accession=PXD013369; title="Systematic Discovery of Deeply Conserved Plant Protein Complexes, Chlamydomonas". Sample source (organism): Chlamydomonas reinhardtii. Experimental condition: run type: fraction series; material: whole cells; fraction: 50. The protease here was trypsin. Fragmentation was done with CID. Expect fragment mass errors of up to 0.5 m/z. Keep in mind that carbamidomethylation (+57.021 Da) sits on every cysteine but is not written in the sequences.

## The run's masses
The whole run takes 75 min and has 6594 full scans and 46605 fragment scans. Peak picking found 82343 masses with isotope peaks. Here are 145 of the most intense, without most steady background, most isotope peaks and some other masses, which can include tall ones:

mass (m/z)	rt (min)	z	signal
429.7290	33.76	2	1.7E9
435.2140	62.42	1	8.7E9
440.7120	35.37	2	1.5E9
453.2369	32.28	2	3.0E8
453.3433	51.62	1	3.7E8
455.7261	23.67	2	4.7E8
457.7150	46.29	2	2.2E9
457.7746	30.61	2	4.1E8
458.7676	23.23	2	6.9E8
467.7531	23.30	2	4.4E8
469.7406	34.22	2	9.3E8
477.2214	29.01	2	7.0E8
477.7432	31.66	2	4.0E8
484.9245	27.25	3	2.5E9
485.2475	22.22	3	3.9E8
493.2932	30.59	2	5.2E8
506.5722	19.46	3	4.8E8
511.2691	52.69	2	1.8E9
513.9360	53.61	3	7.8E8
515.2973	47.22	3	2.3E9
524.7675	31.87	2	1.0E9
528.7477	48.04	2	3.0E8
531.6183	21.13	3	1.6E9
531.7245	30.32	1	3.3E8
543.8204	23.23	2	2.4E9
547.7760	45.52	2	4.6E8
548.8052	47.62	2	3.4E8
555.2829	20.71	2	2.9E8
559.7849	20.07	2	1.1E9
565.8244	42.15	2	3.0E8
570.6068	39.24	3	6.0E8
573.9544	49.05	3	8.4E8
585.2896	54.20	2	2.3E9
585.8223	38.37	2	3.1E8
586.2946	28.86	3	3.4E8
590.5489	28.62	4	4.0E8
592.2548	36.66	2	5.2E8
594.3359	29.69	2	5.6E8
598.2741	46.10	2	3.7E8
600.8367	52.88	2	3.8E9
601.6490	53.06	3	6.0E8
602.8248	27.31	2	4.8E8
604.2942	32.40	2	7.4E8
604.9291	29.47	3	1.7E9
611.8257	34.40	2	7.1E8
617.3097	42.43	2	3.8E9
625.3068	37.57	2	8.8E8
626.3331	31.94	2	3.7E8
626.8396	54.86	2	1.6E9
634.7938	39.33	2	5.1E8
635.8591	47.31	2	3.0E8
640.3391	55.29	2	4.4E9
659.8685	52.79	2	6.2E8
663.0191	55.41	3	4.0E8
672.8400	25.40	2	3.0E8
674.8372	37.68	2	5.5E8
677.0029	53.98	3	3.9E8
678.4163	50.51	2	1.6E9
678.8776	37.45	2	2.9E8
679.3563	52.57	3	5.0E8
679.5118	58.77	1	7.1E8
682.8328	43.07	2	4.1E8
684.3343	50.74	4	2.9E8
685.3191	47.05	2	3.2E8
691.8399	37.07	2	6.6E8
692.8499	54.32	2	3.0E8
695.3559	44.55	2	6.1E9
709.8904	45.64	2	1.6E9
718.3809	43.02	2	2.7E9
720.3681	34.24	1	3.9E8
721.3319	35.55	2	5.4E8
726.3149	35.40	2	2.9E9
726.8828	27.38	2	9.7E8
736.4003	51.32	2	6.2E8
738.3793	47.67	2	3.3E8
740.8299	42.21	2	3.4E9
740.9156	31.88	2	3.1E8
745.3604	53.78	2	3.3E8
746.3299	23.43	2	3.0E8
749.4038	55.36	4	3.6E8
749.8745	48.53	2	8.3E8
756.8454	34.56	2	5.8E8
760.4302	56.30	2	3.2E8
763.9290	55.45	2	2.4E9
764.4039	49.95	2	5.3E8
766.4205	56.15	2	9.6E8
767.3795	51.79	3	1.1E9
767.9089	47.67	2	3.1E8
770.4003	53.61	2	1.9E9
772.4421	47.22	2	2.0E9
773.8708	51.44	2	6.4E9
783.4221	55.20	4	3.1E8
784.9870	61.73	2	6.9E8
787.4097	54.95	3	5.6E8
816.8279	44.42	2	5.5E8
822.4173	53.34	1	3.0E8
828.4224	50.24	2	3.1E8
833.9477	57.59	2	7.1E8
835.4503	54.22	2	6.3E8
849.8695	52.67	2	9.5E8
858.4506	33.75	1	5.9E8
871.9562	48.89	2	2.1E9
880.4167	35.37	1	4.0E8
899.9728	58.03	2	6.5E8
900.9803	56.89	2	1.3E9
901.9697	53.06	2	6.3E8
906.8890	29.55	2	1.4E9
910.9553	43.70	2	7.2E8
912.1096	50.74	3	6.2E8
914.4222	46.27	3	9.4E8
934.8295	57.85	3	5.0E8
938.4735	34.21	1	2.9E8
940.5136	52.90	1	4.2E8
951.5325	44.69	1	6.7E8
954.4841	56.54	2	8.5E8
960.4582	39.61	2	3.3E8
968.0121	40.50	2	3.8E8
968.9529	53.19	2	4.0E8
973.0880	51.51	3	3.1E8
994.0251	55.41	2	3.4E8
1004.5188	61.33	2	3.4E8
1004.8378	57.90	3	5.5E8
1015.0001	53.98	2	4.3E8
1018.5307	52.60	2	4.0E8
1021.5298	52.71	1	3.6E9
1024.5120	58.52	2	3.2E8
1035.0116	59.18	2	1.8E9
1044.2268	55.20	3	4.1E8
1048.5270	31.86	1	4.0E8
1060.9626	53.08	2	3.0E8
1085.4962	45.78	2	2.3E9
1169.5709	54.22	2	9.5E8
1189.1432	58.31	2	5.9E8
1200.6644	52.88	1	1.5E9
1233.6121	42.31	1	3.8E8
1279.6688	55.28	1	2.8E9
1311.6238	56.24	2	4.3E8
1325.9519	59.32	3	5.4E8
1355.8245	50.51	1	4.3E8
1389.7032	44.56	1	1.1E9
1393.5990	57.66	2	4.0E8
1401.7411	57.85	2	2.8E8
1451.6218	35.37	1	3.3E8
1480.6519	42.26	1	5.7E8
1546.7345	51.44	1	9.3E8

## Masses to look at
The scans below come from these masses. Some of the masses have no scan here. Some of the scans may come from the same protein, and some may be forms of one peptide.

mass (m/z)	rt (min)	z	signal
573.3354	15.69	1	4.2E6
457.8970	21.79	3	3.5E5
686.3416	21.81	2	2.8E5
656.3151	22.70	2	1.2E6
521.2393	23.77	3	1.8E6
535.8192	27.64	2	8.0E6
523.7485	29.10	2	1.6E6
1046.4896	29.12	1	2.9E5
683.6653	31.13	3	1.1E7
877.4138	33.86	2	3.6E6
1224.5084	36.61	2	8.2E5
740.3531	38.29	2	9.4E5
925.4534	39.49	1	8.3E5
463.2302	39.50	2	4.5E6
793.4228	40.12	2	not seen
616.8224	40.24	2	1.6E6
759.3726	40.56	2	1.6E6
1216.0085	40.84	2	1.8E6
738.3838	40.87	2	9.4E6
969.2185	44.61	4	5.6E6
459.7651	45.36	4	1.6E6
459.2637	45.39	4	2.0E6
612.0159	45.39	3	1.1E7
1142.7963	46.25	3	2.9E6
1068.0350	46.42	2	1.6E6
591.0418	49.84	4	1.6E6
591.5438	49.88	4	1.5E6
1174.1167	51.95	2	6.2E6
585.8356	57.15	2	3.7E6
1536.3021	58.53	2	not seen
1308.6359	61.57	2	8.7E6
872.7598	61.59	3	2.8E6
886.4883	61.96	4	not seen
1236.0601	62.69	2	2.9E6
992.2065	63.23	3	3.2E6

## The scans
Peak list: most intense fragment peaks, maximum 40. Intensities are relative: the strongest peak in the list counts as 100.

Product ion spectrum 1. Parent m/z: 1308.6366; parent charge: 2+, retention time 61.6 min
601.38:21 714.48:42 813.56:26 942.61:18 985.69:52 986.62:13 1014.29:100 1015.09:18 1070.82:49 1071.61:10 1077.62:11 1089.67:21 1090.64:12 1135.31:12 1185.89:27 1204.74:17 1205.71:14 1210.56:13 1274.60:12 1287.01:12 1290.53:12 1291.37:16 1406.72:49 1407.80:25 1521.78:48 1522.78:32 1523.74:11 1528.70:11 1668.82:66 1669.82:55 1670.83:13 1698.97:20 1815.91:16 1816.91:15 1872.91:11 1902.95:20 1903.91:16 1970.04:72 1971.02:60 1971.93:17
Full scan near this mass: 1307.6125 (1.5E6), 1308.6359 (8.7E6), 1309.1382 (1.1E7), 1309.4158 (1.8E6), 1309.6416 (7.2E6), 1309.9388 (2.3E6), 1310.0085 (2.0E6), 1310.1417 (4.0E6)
Labelled peaks:
601.38: y5
714.48: y6 +L
813.56: y7 +V
942.61: y8 +E
1089.67: y9 +F
1204.74: y10 +D
1406.72: y12 +SD
1521.78: y13 +D
1668.82: y14 +F
1815.91: y15 +F
1872.91: y16 +G
1970.04: y17 +P
985.69: y17(2+)
1014.29: y18(2+) +G
1070.82: y19(2+) +I
1135.31: y20(2+) +E
1185.89: y21(2+) +T
1210.56: b11
1902.95: b17
1077.62: b10-H2O
1090.64: y9+i
1205.71: y10+i
1407.80: y12+i
1522.78: y13+i
1669.82: y14+i
1816.91: y15+i
1903.91: b17+i
1971.02: y17+i
Likeliest peptide: VFTEIGPGFFDSDDFEVLQQLGR [99%]
From: Protein kinase domain-containing protein (CHLRE_03g204300v5, A0A2K3DZ53)

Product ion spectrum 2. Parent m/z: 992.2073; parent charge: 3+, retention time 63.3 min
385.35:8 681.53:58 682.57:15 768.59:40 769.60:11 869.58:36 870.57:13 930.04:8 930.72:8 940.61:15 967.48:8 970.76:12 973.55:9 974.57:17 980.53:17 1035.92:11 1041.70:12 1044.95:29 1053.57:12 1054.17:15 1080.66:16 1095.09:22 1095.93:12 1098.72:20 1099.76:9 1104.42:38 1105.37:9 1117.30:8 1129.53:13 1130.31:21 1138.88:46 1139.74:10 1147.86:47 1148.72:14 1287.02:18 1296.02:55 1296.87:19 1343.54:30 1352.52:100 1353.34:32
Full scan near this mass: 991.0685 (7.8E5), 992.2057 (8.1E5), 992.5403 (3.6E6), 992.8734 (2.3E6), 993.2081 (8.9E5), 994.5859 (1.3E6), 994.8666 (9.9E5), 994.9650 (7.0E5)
Labelled peaks:
385.35: y3 +LPR
681.53: y7
768.59: y8 +S
869.58: y9 +T
940.61: y10 +A
1041.70: y11 +T
1098.72: y12 +G
980.53: y20(2+)
967.48: b18(2+)
1053.57: b20(2+) +TA
1104.42: b21(2+) +T
1147.86: b22(2+) +S
1296.02: b26(2+)
1352.52: b27(2+) +L
1080.66: y12-H2O
1095.09: b21-H2O(2+)
1138.88: b22-H2O(2+)
1343.54: b27-H2O(2+)
682.57: y7+i
769.60: y8+i
870.57: y9+i
1099.76: y12+i
Likeliest peptide: RFDLQATALTLLEVFSAGTATSPAGALPR [90%]
From: Protein kinase domain-containing protein (CHLRE_03g204300v5, A0A2K3DZ53)

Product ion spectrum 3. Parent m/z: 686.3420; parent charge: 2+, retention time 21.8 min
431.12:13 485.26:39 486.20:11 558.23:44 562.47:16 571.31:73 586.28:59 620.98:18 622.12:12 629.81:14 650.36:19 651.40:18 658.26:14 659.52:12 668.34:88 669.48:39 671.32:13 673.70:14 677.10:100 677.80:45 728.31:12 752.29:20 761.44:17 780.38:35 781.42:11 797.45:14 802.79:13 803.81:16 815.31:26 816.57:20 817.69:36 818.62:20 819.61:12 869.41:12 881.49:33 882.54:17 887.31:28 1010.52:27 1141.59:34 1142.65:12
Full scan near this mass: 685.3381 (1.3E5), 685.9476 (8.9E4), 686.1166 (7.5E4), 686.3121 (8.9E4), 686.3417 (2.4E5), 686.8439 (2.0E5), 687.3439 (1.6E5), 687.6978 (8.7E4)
Labelled peaks:
485.26: y5
780.38: y8 +GTH
881.49: y9 +T
1010.52: y10 +E
1141.59: y11 +M
571.31: y11(2+)
620.98: y12(2+) +V
887.31: b8
869.41: b8-H2O
677.10: precursor-H2O(2+)
486.20: y5+i
781.42: y8+i
882.54: y9+i
1142.65: y11+i
Likeliest peptide: MVMETGTHPGALK [99%]
From: Pyrroline-5-carboxylate reductase (CHLRE_03g154550v5, A8J7M2)

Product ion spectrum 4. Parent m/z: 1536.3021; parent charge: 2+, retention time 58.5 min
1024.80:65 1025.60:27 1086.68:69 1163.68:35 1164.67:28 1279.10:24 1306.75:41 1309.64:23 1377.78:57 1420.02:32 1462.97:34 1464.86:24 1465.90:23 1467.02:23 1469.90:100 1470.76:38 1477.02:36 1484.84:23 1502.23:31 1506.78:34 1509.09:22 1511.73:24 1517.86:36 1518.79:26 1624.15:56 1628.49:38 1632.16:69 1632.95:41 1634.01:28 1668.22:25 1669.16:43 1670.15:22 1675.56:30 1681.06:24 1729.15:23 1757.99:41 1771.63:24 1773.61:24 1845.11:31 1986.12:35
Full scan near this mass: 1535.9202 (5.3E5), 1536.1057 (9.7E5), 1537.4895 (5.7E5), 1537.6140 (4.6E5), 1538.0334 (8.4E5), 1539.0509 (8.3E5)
Labelled peaks:
1086.68: y11
1306.75: y13 +GY
1377.78: y14 +A
1477.02: y15 +V
1757.99: y18 +PIA
1845.11: y19 +S
1986.12: b19
1506.78: b14-H2O
Likeliest peptide: GLEFVDVPELQSPIAVAGYPVGGDNISVTK [60%]; else another sequence or form [40%]
From: Protease Do-like PDZ domain-containing protein (CHLRE_14g617600v5, A8HNV3), if the peptide is right

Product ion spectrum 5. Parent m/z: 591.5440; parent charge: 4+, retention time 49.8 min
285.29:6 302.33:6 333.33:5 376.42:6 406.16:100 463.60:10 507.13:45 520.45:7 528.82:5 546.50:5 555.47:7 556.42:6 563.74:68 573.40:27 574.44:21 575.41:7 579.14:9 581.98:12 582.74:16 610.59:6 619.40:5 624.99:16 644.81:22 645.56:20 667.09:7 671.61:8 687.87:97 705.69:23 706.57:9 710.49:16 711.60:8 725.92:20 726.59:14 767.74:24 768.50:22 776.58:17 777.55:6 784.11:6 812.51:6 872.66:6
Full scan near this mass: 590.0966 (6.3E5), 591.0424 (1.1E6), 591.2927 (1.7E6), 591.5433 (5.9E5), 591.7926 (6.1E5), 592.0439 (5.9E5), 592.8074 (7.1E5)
Labelled peaks:
555.47: y5
507.13: y9(2+)
563.74: y10(2+) +L
644.81: y11(2+) +Y
872.66: y15(2+)
581.98: y15(3+)
624.99: y16(3+) +K
725.92: y19(3+) +DGM
776.58: b13(2+)
Likeliest peptide: WDGMKPLNMYLSDVRPPEGR with an M+2 precursor [98%]
From: Protein kinase domain-containing protein (CHLRE_03g204300v5, A0A2K3DZ53)

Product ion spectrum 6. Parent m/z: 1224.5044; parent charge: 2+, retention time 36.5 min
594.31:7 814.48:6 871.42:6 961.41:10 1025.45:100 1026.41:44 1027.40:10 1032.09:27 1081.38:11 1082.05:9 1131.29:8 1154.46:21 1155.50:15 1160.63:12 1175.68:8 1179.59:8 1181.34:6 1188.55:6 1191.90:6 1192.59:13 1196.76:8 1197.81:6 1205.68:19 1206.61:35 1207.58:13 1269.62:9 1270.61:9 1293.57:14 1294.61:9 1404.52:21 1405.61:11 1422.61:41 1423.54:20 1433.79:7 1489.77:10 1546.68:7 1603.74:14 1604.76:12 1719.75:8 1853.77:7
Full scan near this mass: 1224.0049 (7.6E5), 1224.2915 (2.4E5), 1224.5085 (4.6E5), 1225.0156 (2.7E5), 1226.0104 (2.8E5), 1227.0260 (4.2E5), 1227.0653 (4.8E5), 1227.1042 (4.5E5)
Labelled peaks:
594.31: y5
814.48: y7 +GY
871.42: y8 +G
1025.45: y10 +PG
1154.46: y11 +E
1269.62: y12 +D
1489.77: y14 +GY
1546.68: y15 +G
1603.74: y16 +G
1032.09: y21(2+)
1081.38: y22(2+) +V
1131.29: y23(2+) +V
1293.57: b14
1422.61: b15 +E
1853.77: b20
1160.63: b13-H2O
1404.52: b15-H2O
1026.41: y10+i
1155.50: y11+i
1270.61: y12+i
1294.61: b14+i
1405.61: b15-H2O+i
1423.54: b15+i
1604.76: y16+i
Likeliest peptide: VSVVGGDDDGGGYDEPGGGYGSM(+15.99)QR with an M+1 precursor [99%]
From: Intraflagellar transport protein 25 (IFT25, B8LIX8)

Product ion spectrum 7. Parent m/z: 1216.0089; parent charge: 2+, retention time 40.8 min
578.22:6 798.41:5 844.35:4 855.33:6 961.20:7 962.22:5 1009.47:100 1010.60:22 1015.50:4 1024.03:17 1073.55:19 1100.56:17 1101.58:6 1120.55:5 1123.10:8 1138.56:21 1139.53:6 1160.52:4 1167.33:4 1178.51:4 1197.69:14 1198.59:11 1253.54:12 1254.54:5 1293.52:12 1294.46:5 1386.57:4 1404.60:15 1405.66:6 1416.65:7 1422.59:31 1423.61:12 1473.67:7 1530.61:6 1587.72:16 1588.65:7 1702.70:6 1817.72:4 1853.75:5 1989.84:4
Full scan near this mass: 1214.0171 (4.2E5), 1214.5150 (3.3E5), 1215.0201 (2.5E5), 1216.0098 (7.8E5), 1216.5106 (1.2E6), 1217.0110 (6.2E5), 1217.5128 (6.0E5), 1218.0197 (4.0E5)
Labelled peaks:
578.22: y5
798.41: y7 +GY
855.33: y8 +G
1009.47: y10 +PG
1138.56: y11 +E
1253.54: y12 +D
1416.65: y13 +Y
1473.67: y14 +G
1530.61: y15 +G
1587.72: y16 +G
1702.70: y17 +D
1817.72: y18 +D
1989.84: y20 +GD
1024.03: y21(2+) +G
1073.55: y22(2+) +V
1123.10: y23(2+) +V
844.35: b9
1015.50: b12 +GGG
1178.51: b13 +Y
1293.52: b14 +D
1422.59: b15 +E
1853.75: b20
1120.55: y11-H2O
1160.52: b13-H2O
1404.60: b15-H2O
1010.60: y10+i
1139.53: y11+i
1254.54: y12+i
1294.46: b14+i
1405.66: b15-H2O+i
1423.61: b15+i
1588.65: y16+i
Likeliest peptide: VSVVGGDDDGGGYDEPGGGYGSMQR [99%]
From: Intraflagellar transport protein 25 (IFT25, B8LIX8)

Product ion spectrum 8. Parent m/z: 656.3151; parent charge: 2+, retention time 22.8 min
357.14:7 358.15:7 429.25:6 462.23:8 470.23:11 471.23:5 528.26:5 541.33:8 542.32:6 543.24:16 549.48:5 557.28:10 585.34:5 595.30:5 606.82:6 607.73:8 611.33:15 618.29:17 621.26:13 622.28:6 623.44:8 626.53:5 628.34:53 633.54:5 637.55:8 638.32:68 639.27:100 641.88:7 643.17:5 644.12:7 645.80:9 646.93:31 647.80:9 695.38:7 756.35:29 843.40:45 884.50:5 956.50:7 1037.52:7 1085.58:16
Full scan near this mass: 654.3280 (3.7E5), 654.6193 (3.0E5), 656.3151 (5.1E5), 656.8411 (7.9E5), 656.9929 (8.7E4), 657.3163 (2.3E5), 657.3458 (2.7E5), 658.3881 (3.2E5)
Labelled peaks: nothing assigned
Likeliest peptide: no peptide assigned

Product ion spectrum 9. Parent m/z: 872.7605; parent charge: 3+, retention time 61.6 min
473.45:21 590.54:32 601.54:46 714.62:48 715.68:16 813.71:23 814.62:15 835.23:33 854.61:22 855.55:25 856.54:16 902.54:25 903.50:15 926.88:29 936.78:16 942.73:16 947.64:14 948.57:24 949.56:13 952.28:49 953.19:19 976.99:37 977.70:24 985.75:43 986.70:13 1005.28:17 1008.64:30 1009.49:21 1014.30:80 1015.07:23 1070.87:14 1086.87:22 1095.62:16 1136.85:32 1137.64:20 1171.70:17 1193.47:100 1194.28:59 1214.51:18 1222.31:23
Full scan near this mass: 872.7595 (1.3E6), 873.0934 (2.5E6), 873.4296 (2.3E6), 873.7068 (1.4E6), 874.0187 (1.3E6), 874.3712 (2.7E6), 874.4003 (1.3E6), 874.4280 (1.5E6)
The same neutral mass as scan 1, in a different charge state and at about the same time. Recurring here: that scan's y5, y6, y7, y8, y17(2+), y18(2+) and y19(2+).
Labelled peaks:
473.45: y4
601.54: y5 +Q
714.62: y6 +L
813.71: y7 +V
942.73: y8 +E
835.23: y14(2+)
985.75: y17(2+) +PGF
1014.30: y18(2+) +G
1070.87: y19(2+) +I
590.54: b5
948.57: b9
1095.62: b10 +F
902.54: b16(2+)
952.28: b17(2+) +V
1008.64: b18(2+) +L
1136.85: b20(2+) +QQ
1193.47: b21(2+) +L
1005.28: y18-H2O(2+)
715.68: y6+i
814.62: y7+i
949.56: b9+i
Likeliest peptide: VFTEIGPGFFDSDDFEVLQQLGR [99%]
From: Protein kinase domain-containing protein (CHLRE_03g204300v5, A0A2K3DZ53)

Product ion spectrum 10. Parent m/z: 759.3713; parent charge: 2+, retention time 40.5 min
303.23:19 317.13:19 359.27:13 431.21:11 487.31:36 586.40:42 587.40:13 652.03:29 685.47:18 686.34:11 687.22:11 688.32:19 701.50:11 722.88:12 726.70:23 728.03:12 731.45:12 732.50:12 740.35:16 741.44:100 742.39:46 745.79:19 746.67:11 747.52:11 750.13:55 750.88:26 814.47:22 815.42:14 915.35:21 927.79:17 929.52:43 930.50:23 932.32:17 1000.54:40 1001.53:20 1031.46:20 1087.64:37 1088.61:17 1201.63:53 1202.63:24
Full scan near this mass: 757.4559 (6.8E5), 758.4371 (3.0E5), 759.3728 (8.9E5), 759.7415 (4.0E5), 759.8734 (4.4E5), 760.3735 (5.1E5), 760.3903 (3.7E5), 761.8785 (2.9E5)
Labelled peaks:
359.27: y3 +LAR
487.31: y4 +Q
586.40: y5 +V
685.47: y6 +V
814.47: y7 +E
929.52: y8 +D
1000.54: y9 +A
1087.64: y10 +S
1201.63: y11 +N
317.13: b3 +CGV
431.21: b4 +N
932.32: b9
1031.46: b10 +V
915.35: b9-NH3
750.13: precursor-H2O(2+)
587.40: y5+i
815.42: y7+i
930.50: y8+i
1001.53: y9+i
1088.61: y10+i
1202.63: y11+i
Likeliest peptide: CGVNSADEVVQLAR [99%]
From: D-threonine aldolase (A0A1C9ZZ39)

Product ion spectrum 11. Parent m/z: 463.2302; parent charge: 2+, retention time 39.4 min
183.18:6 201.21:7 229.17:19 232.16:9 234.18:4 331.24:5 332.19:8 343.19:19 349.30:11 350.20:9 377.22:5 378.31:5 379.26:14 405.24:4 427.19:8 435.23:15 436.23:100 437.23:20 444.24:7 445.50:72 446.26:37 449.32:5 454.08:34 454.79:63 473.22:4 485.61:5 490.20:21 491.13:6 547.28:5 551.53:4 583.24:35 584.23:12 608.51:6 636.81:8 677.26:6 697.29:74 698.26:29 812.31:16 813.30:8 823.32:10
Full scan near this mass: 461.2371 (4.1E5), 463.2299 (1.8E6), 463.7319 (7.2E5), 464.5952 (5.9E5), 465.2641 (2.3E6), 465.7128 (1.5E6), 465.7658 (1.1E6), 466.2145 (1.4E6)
Labelled peaks:
232.16: y2 +GR
379.26: y3 +F
436.23: y4 +G
583.24: y5 +F
697.29: y6 +N
349.30: y6(2+)
812.31: y7 +D
229.17: b2 +LD
343.19: b3 +N
490.20: b4 +F
547.28: b5 +G
473.22: b4-NH3
677.26: b6-NH3
201.21: a2
454.08: precursor-H2O(2+)
437.23: y4+i
491.13: b4+i
584.23: y5+i
698.26: y6+i
813.30: y7+i
Likeliest peptide: LDNFGFGR [99%]
From: Protein kinase domain-containing protein (CHLRE_03g204300v5, A0A2K3DZ53)

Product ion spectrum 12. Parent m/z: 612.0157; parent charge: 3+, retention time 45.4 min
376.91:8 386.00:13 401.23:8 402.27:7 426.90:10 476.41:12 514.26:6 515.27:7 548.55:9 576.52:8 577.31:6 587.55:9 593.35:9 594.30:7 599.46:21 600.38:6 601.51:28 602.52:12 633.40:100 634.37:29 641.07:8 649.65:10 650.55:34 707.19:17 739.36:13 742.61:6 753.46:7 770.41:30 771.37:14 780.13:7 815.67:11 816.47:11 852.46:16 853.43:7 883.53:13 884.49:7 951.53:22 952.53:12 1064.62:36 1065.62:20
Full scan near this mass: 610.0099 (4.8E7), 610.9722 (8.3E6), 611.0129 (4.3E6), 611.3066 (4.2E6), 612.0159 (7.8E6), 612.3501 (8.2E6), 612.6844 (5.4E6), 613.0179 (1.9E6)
Labelled peaks:
633.40: y5
770.41: y6 +H
386.00: y6(2+)
883.53: y7 +L
548.55: y9(2+) +LV
739.36: b7
852.46: b8 +L
426.90: b8(2+)
951.53: b9 +V
476.41: b9(2+)
1064.62: b10 +L
601.51: b11(2+) +H
780.13: b14(2+) +PFL
753.46: y6-NH3
641.07: b12-H2O(2+)
593.35: b6-NH3 or y15(3+)
634.37: y5+i
771.37: y6+i
853.43: b8+i
884.49: y7+i
952.53: b9+i
1065.62: b10+i
Likeliest peptide: GVRPAEELVLHPFLTR [90%]
From: Protein kinase domain-containing protein (CHLRE_03g204300v5, A0A2K3DZ53)

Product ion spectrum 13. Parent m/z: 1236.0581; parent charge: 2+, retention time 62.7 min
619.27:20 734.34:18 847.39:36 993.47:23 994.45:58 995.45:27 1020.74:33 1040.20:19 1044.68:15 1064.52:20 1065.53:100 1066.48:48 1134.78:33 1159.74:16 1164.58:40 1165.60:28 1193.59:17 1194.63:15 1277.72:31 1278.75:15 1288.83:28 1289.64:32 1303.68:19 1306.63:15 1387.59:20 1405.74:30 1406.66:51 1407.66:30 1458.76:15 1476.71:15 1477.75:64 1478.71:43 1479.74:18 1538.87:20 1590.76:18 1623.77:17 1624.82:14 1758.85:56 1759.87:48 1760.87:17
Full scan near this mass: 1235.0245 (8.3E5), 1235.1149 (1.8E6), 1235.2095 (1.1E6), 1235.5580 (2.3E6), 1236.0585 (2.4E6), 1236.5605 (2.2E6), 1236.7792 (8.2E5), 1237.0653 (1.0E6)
Labelled peaks:
619.27: y7
734.34: y8 +D
847.39: y9 +L
994.45: y10 +F
1065.53: y11 +A
1164.58: y12 +V
1277.72: y13 +L
1406.66: y14 +E
1477.75: y15 +A
1590.76: y16 +L
1758.85: y18 +PA
993.47: b9
1064.52: b10 +A
1193.59: b11 +E
1306.63: b12 +L
1405.74: b13 +V
1476.71: b14 +A
1623.77: b15 +F
1387.59: b13-H2O
1458.76: b14-H2O
995.45: y10+i
1066.48: y11+i
1165.60: y12+i
1194.63: b11+i
1278.75: y13+i
1407.66: y14+i
1478.71: y15+i
1624.82: b15+i
1759.87: y18+i
Likeliest peptide: SYCADDPALAELVAFLDGGEGGDK with an M+1 precursor [99%]
From: Protein kinase domain-containing protein (CHLRE_03g204300v5, A0A2K3DZ53)

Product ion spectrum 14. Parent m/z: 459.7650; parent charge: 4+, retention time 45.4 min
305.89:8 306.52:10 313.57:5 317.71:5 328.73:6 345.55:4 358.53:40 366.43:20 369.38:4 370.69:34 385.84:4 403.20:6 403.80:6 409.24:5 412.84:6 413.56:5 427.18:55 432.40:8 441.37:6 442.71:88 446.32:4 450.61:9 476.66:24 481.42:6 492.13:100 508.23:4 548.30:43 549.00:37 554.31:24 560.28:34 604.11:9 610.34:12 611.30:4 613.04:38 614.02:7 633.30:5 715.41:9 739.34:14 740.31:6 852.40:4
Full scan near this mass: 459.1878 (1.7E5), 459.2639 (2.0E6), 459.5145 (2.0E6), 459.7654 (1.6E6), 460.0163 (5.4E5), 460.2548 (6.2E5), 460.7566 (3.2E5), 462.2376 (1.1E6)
Labelled peaks:
633.30: y5
385.84: y6(2+) +H
492.13: y8(2+) +VL
548.30: y9(2+) +L
613.04: y10(2+) +E
560.28: y14(3+)
481.42: b5
610.34: b6 +E
739.34: b7 +E
852.40: b8 +L
427.18: b8(2+)
476.66: b9(2+) +V
604.11: y10-H2O(2+)
554.31: b15(3+) or y14-H2O(3+)
611.30: b6+i
740.31: b7+i
Likeliest peptide: GVRPAEELVLHPFLTR with an M+2 precursor [99%]
From: Protein kinase domain-containing protein (CHLRE_03g204300v5, A0A2K3DZ53)

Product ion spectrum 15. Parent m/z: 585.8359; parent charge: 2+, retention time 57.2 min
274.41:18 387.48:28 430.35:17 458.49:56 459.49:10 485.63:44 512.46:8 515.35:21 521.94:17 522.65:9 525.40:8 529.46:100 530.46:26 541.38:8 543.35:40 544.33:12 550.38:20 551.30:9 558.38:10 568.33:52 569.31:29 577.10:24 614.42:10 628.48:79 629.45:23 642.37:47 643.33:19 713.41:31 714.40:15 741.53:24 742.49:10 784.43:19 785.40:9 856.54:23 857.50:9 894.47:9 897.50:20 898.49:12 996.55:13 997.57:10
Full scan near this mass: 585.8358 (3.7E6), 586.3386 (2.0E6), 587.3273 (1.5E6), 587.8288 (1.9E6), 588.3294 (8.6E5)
Labelled peaks:
458.49: y4
529.46: y5 +A
628.48: y6 +V
741.53: y7 +L
856.54: y8 +D
521.94: y9(2+) +W
550.38: y10(2+) +G
430.35: b4
543.35: b5 +L
642.37: b6 +V
713.41: b7 +A
784.43: b8 +A
897.50: b9 +L
996.55: b10 +V
512.46: y5-NH3
541.38: y10-H2O(2+)
525.40: b5-H2O
515.35: a5
614.42: a6
577.10: precursor-H2O(2+)
459.49: y4+i
530.46: y5+i
544.33: b5+i
629.45: y6+i
643.33: b6+i
714.40: b7+i
742.49: y7+i
785.40: b8+i
857.50: y8+i
898.49: b9+i
997.57: b10+i
Likeliest peptide: AGWDLVAALVR [99%]
From: Protein kinase domain-containing protein (CHLRE_03g204300v5, A0A2K3DZ53)

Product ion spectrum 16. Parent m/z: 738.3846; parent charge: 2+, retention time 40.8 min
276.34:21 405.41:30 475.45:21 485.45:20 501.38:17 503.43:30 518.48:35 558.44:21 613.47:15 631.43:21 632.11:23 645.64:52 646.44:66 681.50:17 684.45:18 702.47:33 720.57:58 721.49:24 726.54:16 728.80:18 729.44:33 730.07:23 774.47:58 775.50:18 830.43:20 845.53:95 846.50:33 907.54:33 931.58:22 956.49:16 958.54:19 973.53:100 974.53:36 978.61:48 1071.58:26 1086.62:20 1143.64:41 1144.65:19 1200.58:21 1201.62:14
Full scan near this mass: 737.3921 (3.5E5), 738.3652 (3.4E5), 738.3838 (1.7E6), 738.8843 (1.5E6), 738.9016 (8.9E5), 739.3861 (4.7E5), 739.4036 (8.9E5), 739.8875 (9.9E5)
Labelled peaks:
276.34: y2 +TR
405.41: y3 +E
518.48: y4 +L
646.44: y5 +Q
774.47: y6 +Q
845.53: y7 +A
973.53: y8 +Q
1086.62: y9 +L
1143.64: y10 +G
681.50: y12(2+) +AF
503.43: b6
631.43: b7 +Q
702.47: b8 +A
830.43: b9 +Q
958.54: b10 +Q
1071.58: b11 +L
1200.58: b12 +E
501.38: y4-NH3
956.49: y8-NH3
485.45: b6-H2O
613.47: b7-H2O
684.45: b8-H2O
475.45: a6
729.44: precursor-H2O(2+)
775.50: y6+i
846.50: y7+i
974.53: y8+i
1144.65: y10+i
1201.62: b12+i
Likeliest peptide: GGAFGLQAQQLETR [99%]
From: Protein kinase domain-containing protein (CHLRE_03g204300v5, A0A2K3DZ53)

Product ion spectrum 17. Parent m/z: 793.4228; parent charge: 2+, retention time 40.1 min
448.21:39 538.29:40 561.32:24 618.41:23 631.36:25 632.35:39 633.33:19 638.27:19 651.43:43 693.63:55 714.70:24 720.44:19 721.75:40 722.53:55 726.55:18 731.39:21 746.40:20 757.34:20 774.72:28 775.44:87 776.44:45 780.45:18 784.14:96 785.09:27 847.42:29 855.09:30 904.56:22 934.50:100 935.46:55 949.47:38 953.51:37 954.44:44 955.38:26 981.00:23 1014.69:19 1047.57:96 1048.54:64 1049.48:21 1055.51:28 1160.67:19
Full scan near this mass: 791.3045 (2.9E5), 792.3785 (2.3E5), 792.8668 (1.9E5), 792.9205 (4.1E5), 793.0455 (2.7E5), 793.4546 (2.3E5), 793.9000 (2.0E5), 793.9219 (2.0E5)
Labelled peaks:
448.21: y4
561.32: y5 +I
632.35: y6 +A
746.40: y7 +N
847.42: y8 +T
934.50: y9 +S
1047.57: y10 +L
1160.67: y11 +I
693.63: y13(2+) +PQ
721.75: y14(2+) +G
757.34: y15(2+) +A
538.29: b6
651.43: b7 +L
953.51: b10 +STN
720.44: b8-H2O
784.14: precursor-H2O(2+)
935.46: y9+i
1048.54: y10+i
Likeliest peptide: AAGPQILSTNAIASDR with an M+1 precursor [99%]
From: Protease Do-like PDZ domain-containing protein (CHLRE_14g617600v5, A8HNV3)

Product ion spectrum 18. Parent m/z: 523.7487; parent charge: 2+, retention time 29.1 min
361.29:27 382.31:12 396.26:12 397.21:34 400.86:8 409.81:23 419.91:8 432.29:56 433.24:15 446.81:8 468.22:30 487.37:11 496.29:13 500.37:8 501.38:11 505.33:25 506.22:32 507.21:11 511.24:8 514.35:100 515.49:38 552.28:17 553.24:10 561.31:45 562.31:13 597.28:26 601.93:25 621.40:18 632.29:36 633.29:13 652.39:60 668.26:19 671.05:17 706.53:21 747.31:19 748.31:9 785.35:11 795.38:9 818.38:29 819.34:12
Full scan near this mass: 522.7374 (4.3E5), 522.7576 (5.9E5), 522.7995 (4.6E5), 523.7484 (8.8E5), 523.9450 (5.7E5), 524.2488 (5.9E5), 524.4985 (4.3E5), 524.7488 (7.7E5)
Labelled peaks:
361.29: y2 +WR
432.29: y3 +A
561.31: y4 +E
632.29: y5 +A
747.31: y6 +D
818.38: y7 +A
409.81: y7(2+)
397.21: b4-H2O
468.22: b5-H2O
597.28: b6-H2O
668.26: b7-H2O
433.24: y3+i
562.31: y4+i
633.29: y5+i
748.31: y6+i
819.34: y7+i
Likeliest peptide: EVADAEAWR [99%]
From: Protein kinase domain-containing protein (CHLRE_03g204300v5, A0A2K3DZ53)

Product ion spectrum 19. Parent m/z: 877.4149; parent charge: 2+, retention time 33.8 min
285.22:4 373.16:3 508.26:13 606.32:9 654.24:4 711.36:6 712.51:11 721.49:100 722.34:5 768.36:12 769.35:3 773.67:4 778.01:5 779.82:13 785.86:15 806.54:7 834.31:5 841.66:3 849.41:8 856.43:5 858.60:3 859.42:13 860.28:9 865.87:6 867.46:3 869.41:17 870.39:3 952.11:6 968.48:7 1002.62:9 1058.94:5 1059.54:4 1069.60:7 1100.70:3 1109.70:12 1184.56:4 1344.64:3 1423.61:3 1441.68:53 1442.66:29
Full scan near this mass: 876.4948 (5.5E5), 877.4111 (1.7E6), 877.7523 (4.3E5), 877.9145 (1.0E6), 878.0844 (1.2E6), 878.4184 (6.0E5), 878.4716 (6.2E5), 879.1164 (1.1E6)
Labelled peaks:
654.24: y6
711.36: y7 +G
869.41: y9 +TG
1069.60: y11 +TV
1184.56: y12 +D
1344.64: y13 +C
1441.68: y14 +P
721.49: y14(2+)
778.01: y15(2+) +L
806.54: y16(2+) +G
1423.61: y14-H2O
712.51: y14-H2O(2+)
867.46: b9-H2O
285.22: a4
768.36: y8 or b8-H2O
870.39: y9+i
1442.66: y14+i
Likeliest peptide: AAGLPCDTVTGGGTGTYR [99%]
From: D-threonine aldolase (A0A1C9ZZ39)

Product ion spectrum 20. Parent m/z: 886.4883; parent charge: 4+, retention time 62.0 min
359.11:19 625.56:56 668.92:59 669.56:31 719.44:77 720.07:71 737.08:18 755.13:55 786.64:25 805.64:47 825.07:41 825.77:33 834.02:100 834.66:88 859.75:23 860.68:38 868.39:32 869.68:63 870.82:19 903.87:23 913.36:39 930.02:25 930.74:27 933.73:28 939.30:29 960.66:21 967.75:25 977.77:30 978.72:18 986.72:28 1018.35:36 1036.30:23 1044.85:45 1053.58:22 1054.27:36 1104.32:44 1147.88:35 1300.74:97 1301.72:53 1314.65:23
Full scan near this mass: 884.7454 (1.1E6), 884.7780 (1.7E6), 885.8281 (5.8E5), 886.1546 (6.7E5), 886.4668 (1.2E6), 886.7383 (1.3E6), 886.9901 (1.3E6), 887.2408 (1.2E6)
Relative to scan 2, this peptide measures about 568.32 Da heavier. Recurring here: scan 2's b18(2+), b20(2+), b21(2+) and b22(2+).
Labelled peaks:
625.56: y12(2+)
668.92: y13(2+) +S
719.44: y14(2+) +T
755.13: y15(2+) +A
805.64: y16(2+) +T
834.02: y17(2+) +G
869.68: y18(2+) +A
913.36: y19(2+) +S
986.72: y20(2+) +F
1036.30: y21(2+) +V
737.08: b13(2+)
786.64: b14(2+) +V
939.30: b17(2+) +FSA
967.75: b18(2+) +G
1018.35: b19(2+) +T
1053.58: b20(2+) +A
1104.32: b21(2+) +T
1147.88: b22(2+) +S
977.77: y20-H2O(2+)
930.02: b17-H2O(2+)
903.87: b16(2+) or y19-H2O(2+)
Likeliest peptide: RFDLQATALTLLEVFSAGTATSPAGALPRPTLTR [90%]
From: Protein kinase domain-containing protein (CHLRE_03g204300v5, A0A2K3DZ53)

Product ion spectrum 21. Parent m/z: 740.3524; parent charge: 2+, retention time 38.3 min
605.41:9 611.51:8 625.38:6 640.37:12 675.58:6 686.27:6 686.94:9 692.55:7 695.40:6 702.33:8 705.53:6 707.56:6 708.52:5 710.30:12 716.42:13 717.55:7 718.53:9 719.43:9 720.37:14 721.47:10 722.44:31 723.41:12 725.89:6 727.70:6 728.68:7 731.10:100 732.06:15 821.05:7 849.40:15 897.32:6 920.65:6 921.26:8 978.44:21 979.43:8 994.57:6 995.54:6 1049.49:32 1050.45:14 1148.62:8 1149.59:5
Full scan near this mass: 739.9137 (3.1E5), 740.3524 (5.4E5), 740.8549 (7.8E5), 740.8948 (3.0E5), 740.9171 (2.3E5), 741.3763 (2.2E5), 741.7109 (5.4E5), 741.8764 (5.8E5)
Labelled peaks:
605.41: y5
720.37: y6 +D
849.40: y7 +E
978.44: y8 +E
1049.49: y9 +A
1148.62: y10 +V
640.37: y11(2+) +M
702.33: y6-H2O
731.10: precursor-H2O(2+)
979.43: y8+i
1050.45: y9+i
1149.59: y10+i
Likeliest peptide: LSMVAEEDSTELR [99%]
From: 3'(2'),5'-bisphosphate nucleotidase (CHLRE_01g030250v5, A8HQG9)

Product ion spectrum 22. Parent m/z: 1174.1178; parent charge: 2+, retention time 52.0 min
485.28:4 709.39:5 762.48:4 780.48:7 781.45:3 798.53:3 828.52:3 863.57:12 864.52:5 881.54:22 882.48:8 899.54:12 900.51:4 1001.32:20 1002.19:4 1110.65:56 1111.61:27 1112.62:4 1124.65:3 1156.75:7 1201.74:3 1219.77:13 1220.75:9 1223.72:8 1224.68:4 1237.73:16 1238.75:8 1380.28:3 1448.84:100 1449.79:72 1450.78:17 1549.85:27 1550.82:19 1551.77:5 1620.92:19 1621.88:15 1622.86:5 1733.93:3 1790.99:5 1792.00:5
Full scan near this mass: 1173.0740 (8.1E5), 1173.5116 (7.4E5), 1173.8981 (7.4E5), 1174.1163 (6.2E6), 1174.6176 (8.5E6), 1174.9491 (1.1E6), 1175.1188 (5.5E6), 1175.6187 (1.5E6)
Labelled peaks:
485.28: y5
828.52: y8 +DLD
1110.65: y11 +PGQ
1223.72: y12 +L
1448.84: y14 +PQ
1549.85: y15 +T
1620.92: y16 +A
1733.93: y17 +L
1790.99: y18 +G
1001.32: y20(2+) +PL
798.53: b9
899.54: b10 +T
1124.65: b12 +PQ
1237.73: b13 +L
709.39: b8-H2O
780.48: b9-H2O
881.54: b10-H2O
1219.77: b13-H2O
882.48: b10-H2O+i
900.51: b10+i
1111.61: y11+i
1224.68: y12+i
1238.75: b13+i
1449.79: y14+i
1550.82: y15+i
1621.88: y16+i
1792.00: y18+i
Likeliest peptide: TGTSPLGLATPQLPGQDLDAAAPR [90%]
From: Protein kinase domain-containing protein (CHLRE_03g204300v5, A0A2K3DZ53)

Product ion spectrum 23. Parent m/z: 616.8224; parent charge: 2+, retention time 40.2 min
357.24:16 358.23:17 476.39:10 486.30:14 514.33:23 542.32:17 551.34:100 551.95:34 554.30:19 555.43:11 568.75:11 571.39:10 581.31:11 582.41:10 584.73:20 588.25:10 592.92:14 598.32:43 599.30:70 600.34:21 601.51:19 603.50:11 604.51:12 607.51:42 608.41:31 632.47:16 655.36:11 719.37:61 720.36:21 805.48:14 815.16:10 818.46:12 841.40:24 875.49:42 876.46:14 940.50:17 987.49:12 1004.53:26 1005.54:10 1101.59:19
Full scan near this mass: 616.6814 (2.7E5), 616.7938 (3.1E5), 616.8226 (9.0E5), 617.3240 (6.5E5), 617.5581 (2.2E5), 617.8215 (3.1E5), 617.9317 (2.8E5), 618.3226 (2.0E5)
Labelled peaks:
476.39: y4
632.47: y6 +GV
719.37: y7 +S
818.46: y8 +V
875.49: y9 +G
1004.53: y10 +E
1101.59: y11 +P
551.34: y11(2+)
358.23: b3 +MPE
514.33: b5 +GV
987.49: b10
486.30: a5
607.51: precursor-H2O(2+)
720.36: y7+i
876.46: y9+i
1005.54: y10+i
Likeliest peptide: MPEGVSGVMVVK [99%]
From: Protease Do-like PDZ domain-containing protein (CHLRE_14g617600v5, A8HNV3)

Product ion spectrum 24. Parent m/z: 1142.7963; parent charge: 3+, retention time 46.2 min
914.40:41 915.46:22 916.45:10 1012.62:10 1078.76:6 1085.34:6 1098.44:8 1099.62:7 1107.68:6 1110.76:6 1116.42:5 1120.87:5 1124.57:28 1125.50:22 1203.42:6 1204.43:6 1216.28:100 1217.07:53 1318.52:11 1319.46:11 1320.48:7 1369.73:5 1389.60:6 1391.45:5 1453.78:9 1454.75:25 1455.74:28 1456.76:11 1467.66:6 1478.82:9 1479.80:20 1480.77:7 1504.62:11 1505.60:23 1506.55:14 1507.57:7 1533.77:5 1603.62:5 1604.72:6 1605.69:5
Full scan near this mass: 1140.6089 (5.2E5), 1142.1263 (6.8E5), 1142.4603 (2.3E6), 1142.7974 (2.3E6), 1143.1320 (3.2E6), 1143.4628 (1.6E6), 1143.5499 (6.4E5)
Labelled peaks: nothing assigned
Likeliest peptide: none found

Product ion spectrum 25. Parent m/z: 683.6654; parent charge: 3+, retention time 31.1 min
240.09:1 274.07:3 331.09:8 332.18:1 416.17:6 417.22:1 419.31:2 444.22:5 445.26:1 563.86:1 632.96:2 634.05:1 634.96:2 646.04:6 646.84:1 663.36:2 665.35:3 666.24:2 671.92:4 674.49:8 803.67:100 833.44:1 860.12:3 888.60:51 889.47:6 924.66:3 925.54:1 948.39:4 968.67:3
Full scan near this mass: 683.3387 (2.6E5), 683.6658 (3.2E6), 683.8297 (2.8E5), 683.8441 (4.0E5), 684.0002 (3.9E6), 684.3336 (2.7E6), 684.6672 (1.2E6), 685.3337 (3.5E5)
Labelled peaks:
632.96: y11(2+)
803.67: y14(2+) +PED
860.12: y15(2+) +L
888.60: y16(2+) +G
968.67: y17(2+) +C
646.04: y17(3+)
274.07: b2 +LC
331.09: b3 +G
444.22: b4 +L
445.26: b4+i
Likeliest peptide: LCGLPEDQYSAANRPTTR [90%]
From: Protein kinase domain-containing protein (CHLRE_03g204300v5, A0A2K3DZ53)

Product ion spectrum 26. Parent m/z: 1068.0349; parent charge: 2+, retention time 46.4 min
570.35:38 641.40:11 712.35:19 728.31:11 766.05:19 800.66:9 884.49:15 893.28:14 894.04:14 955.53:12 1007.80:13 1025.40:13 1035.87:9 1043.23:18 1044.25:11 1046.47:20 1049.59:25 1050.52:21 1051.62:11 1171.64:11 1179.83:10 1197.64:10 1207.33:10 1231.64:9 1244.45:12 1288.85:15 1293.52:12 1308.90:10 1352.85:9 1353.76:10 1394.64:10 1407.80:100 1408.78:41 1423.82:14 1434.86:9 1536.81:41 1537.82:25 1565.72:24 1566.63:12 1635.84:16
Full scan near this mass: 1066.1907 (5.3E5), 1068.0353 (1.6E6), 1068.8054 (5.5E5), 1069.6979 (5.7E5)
Labelled peaks:
570.35: y5
641.40: y6 +A
712.35: y7 +A
884.49: y9 +GD
955.53: y10 +A
1197.64: y12 +QN
1407.80: y14 +PL
1536.81: y15 +E
1635.84: y16 +V
728.31: b7
1423.82: b14
1565.72: b16 +AA
1049.59: b10-NH3
1408.78: y14+i
1537.82: y15+i
1566.63: b16+i
Likeliest peptide: GQGAWVEPLQNAGDAAPAQVR [99%]
From: 3'(2'),5'-bisphosphate nucleotidase (CHLRE_01g030250v5, A8HQG9)

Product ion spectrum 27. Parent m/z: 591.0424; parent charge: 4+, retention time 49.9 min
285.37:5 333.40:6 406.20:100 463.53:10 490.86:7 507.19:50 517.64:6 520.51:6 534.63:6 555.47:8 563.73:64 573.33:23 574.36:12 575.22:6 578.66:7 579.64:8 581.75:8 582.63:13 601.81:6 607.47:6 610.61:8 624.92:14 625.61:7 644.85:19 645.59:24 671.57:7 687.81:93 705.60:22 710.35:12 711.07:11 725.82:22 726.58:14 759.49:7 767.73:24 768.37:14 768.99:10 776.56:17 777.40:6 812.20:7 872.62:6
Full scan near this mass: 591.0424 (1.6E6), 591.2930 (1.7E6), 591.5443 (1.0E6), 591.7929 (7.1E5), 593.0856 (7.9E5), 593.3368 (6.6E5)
Labelled peaks:
555.47: y5
463.53: y8(2+) +DVR
507.19: y9(2+) +S
563.73: y10(2+) +L
644.85: y11(2+) +Y
872.62: y15(2+)
624.92: y16(3+) +K
687.81: y18(3+) +GM
725.82: y19(3+) +D
776.56: b13(2+)
Likeliest peptide: WDGMKPLNMYLSDVRPPEGR [99%]
From: Protein kinase domain-containing protein (CHLRE_03g204300v5, A0A2K3DZ53)

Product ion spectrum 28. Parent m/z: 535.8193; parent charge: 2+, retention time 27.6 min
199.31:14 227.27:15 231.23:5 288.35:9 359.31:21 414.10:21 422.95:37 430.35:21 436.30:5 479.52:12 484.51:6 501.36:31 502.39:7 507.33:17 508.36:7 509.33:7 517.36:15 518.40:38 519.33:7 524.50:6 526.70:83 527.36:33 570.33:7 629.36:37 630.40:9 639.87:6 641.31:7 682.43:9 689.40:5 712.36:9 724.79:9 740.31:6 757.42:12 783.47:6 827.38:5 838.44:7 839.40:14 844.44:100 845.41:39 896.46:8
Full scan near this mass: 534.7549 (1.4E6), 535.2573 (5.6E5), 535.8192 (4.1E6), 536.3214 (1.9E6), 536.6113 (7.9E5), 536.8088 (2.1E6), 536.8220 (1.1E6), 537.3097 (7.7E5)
Labelled peaks:
288.35: y2 +LR
359.31: y3 +A
430.35: y4 +A
501.36: y5 +A
629.36: y6 +Q
757.42: y7 +Q
844.44: y8 +S
422.95: y8(2+)
479.52: y9(2+) +L
227.27: b2 +LL
570.33: b5 +SQQ
641.31: b6 +A
712.36: b7 +A
783.47: b8 +A
896.46: b9 +L
740.31: y7-NH3
827.38: y8-NH3
199.31: a2
526.70: precursor-H2O(2+)
502.39: y5+i
630.40: y6+i
845.41: y8+i
Likeliest peptide: LLSQQAAALR [99%]
From: Protein kinase domain-containing protein (CHLRE_03g204300v5, A0A2K3DZ53)

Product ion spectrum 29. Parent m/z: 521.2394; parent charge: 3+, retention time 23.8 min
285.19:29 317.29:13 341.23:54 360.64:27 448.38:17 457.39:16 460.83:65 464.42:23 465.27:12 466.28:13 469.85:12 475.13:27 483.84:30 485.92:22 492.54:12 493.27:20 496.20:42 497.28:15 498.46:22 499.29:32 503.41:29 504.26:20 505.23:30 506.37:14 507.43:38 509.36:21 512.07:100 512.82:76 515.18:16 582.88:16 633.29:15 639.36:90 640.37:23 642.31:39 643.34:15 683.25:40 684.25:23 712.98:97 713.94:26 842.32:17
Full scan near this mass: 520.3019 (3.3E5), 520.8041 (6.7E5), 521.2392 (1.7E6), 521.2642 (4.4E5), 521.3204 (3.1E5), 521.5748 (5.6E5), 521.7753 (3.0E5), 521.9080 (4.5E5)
Labelled peaks:
496.20: y4
633.29: y5 +H
317.29: y5(2+)
360.64: y6(2+) +S
460.83: y8(2+) +AE
582.88: y10(2+) +ED
639.36: y11(2+) +L
712.98: y12(2+) +F
285.19: b2 +HF
642.31: b5 +LED
842.32: b7 +AE
509.36: y9-H2O(2+) or b4-H2O
497.28: y4+i
643.34: b5+i
Likeliest peptide: HFLEDAESHGTYR [99%]
From: Protease Do-like PDZ domain-containing protein (CHLRE_14g617600v5, A8HNV3)

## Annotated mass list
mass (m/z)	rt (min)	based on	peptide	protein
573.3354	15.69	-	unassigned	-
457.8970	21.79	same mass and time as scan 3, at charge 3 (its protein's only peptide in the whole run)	MVMETGTHPGALK	Pyrroline-5-carboxylate reductase (A8J7M2) (rests on one peptide)
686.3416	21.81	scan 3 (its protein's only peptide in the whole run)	MVMETGTHPGALK	Pyrroline-5-carboxylate reductase (A8J7M2) (rests on one peptide)
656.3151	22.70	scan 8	unassigned	-
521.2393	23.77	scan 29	HFLEDAESHGTYR	Protease Do-like PDZ domain-containing protein (A8HNV3)
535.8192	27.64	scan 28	LLSQQAAALR	Protein kinase domain-containing protein (A0A2K3DZ53)
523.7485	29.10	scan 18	EVADAEAWR	Protein kinase domain-containing protein (A0A2K3DZ53)
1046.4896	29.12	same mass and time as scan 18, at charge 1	EVADAEAWR	Protein kinase domain-containing protein (A0A2K3DZ53)
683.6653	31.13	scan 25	LCGLPEDQYSAANRPTTR	Protein kinase domain-containing protein (A0A2K3DZ53)
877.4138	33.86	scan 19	AAGLPCDTVTGGGTGTYR	D-threonine aldolase (A0A1C9ZZ39)
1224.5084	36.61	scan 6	VSVVGGDDDGGGYDEPGGGYGSM(+15.99)QR with an M+1 precursor	IFT25
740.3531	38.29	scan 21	LSMVAEEDSTELR	3'(2'),5'-bisphosphate nucleotidase (A8HQG9)
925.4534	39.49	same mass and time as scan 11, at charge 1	LDNFGFGR	Protein kinase domain-containing protein (A0A2K3DZ53)
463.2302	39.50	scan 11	LDNFGFGR	Protein kinase domain-containing protein (A0A2K3DZ53)
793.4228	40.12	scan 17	AAGPQILSTNAIASDR with an M+1 precursor	Protease Do-like PDZ domain-containing protein (A8HNV3)
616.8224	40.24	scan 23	MPEGVSGVMVVK	Protease Do-like PDZ domain-containing protein (A8HNV3)
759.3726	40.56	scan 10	CGVNSADEVVQLAR	D-threonine aldolase (A0A1C9ZZ39)
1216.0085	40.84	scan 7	VSVVGGDDDGGGYDEPGGGYGSMQR	IFT25
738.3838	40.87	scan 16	GGAFGLQAQQLETR	Protein kinase domain-containing protein (A0A2K3DZ53)
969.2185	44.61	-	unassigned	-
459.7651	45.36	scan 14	GVRPAEELVLHPFLTR with an M+2 precursor	Protein kinase domain-containing protein (A0A2K3DZ53)
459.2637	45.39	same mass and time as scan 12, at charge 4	GVRPAEELVLHPFLTR	Protein kinase domain-containing protein (A0A2K3DZ53)
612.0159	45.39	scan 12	GVRPAEELVLHPFLTR	Protein kinase domain-containing protein (A0A2K3DZ53)
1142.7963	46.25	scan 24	unassigned	-
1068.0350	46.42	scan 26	GQGAWVEPLQNAGDAAPAQVR	3'(2'),5'-bisphosphate nucleotidase (A8HQG9)
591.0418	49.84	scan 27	WDGMKPLNMYLSDVRPPEGR	Protein kinase domain-containing protein (A0A2K3DZ53)
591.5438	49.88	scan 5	WDGMKPLNMYLSDVRPPEGR with an M+2 precursor	Protein kinase domain-containing protein (A0A2K3DZ53)
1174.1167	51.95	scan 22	TGTSPLGLATPQLPGQDLDAAAPR	Protein kinase domain-containing protein (A0A2K3DZ53)
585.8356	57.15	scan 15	AGWDLVAALVR	Protein kinase domain-containing protein (A0A2K3DZ53)
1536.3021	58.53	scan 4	GLEFVDVPELQSPIAVAGYPVGGDNISVTK (uncertain)	Protease Do-like PDZ domain-containing protein (A8HNV3), if the peptide is right
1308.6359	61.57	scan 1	VFTEIGPGFFDSDDFEVLQQLGR	Protein kinase domain-containing protein (A0A2K3DZ53)
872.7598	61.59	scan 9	VFTEIGPGFFDSDDFEVLQQLGR	Protein kinase domain-containing protein (A0A2K3DZ53)
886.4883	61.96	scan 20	RFDLQATALTLLEVFSAGTATSPAGALPRPTLTR	Protein kinase domain-containing protein (A0A2K3DZ53)
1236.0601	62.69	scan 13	SYCADDPALAELVAFLDGGEGGDK with an M+1 precursor	Protein kinase domain-containing protein (A0A2K3DZ53)
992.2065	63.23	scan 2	RFDLQATALTLLEVFSAGTATSPAGALPR	Protein kinase domain-containing protein (A0A2K3DZ53)

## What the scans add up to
- Scans 1, 2, 5, 9, 11, 12, 13, 14, 15, 16, 18, 20, 22, 25, 27 and 28: 13 peptides of Protein kinase domain-containing protein (CHLRE_03g204300v5, A0A2K3DZ53). These scans cover residues 57-66, 87-123, 182-199, 236-255, 263-271, 323-330, 334-357, 361-394 and 409-459 of its 460 residues.
- Scans 10 and 19: 2 peptides of D-threonine aldolase (A0A1C9ZZ39). These scans cover residues 181-194 and 243-260 of its 428 residues.
- Scans 17, 23 and 29: 3 peptides of Protease Do-like PDZ domain-containing protein (CHLRE_14g617600v5, A8HNV3). These scans cover residues 310-322, 345-356 and 565-580 of its 619 residues. Scan 4 may belong here too.
- Scans 21 and 26: 2 peptides of 3'(2'),5'-bisphosphate nucleotidase (CHLRE_01g030250v5, A8HQG9). These scans cover residues 60-72 and 195-215 of its 347 residues.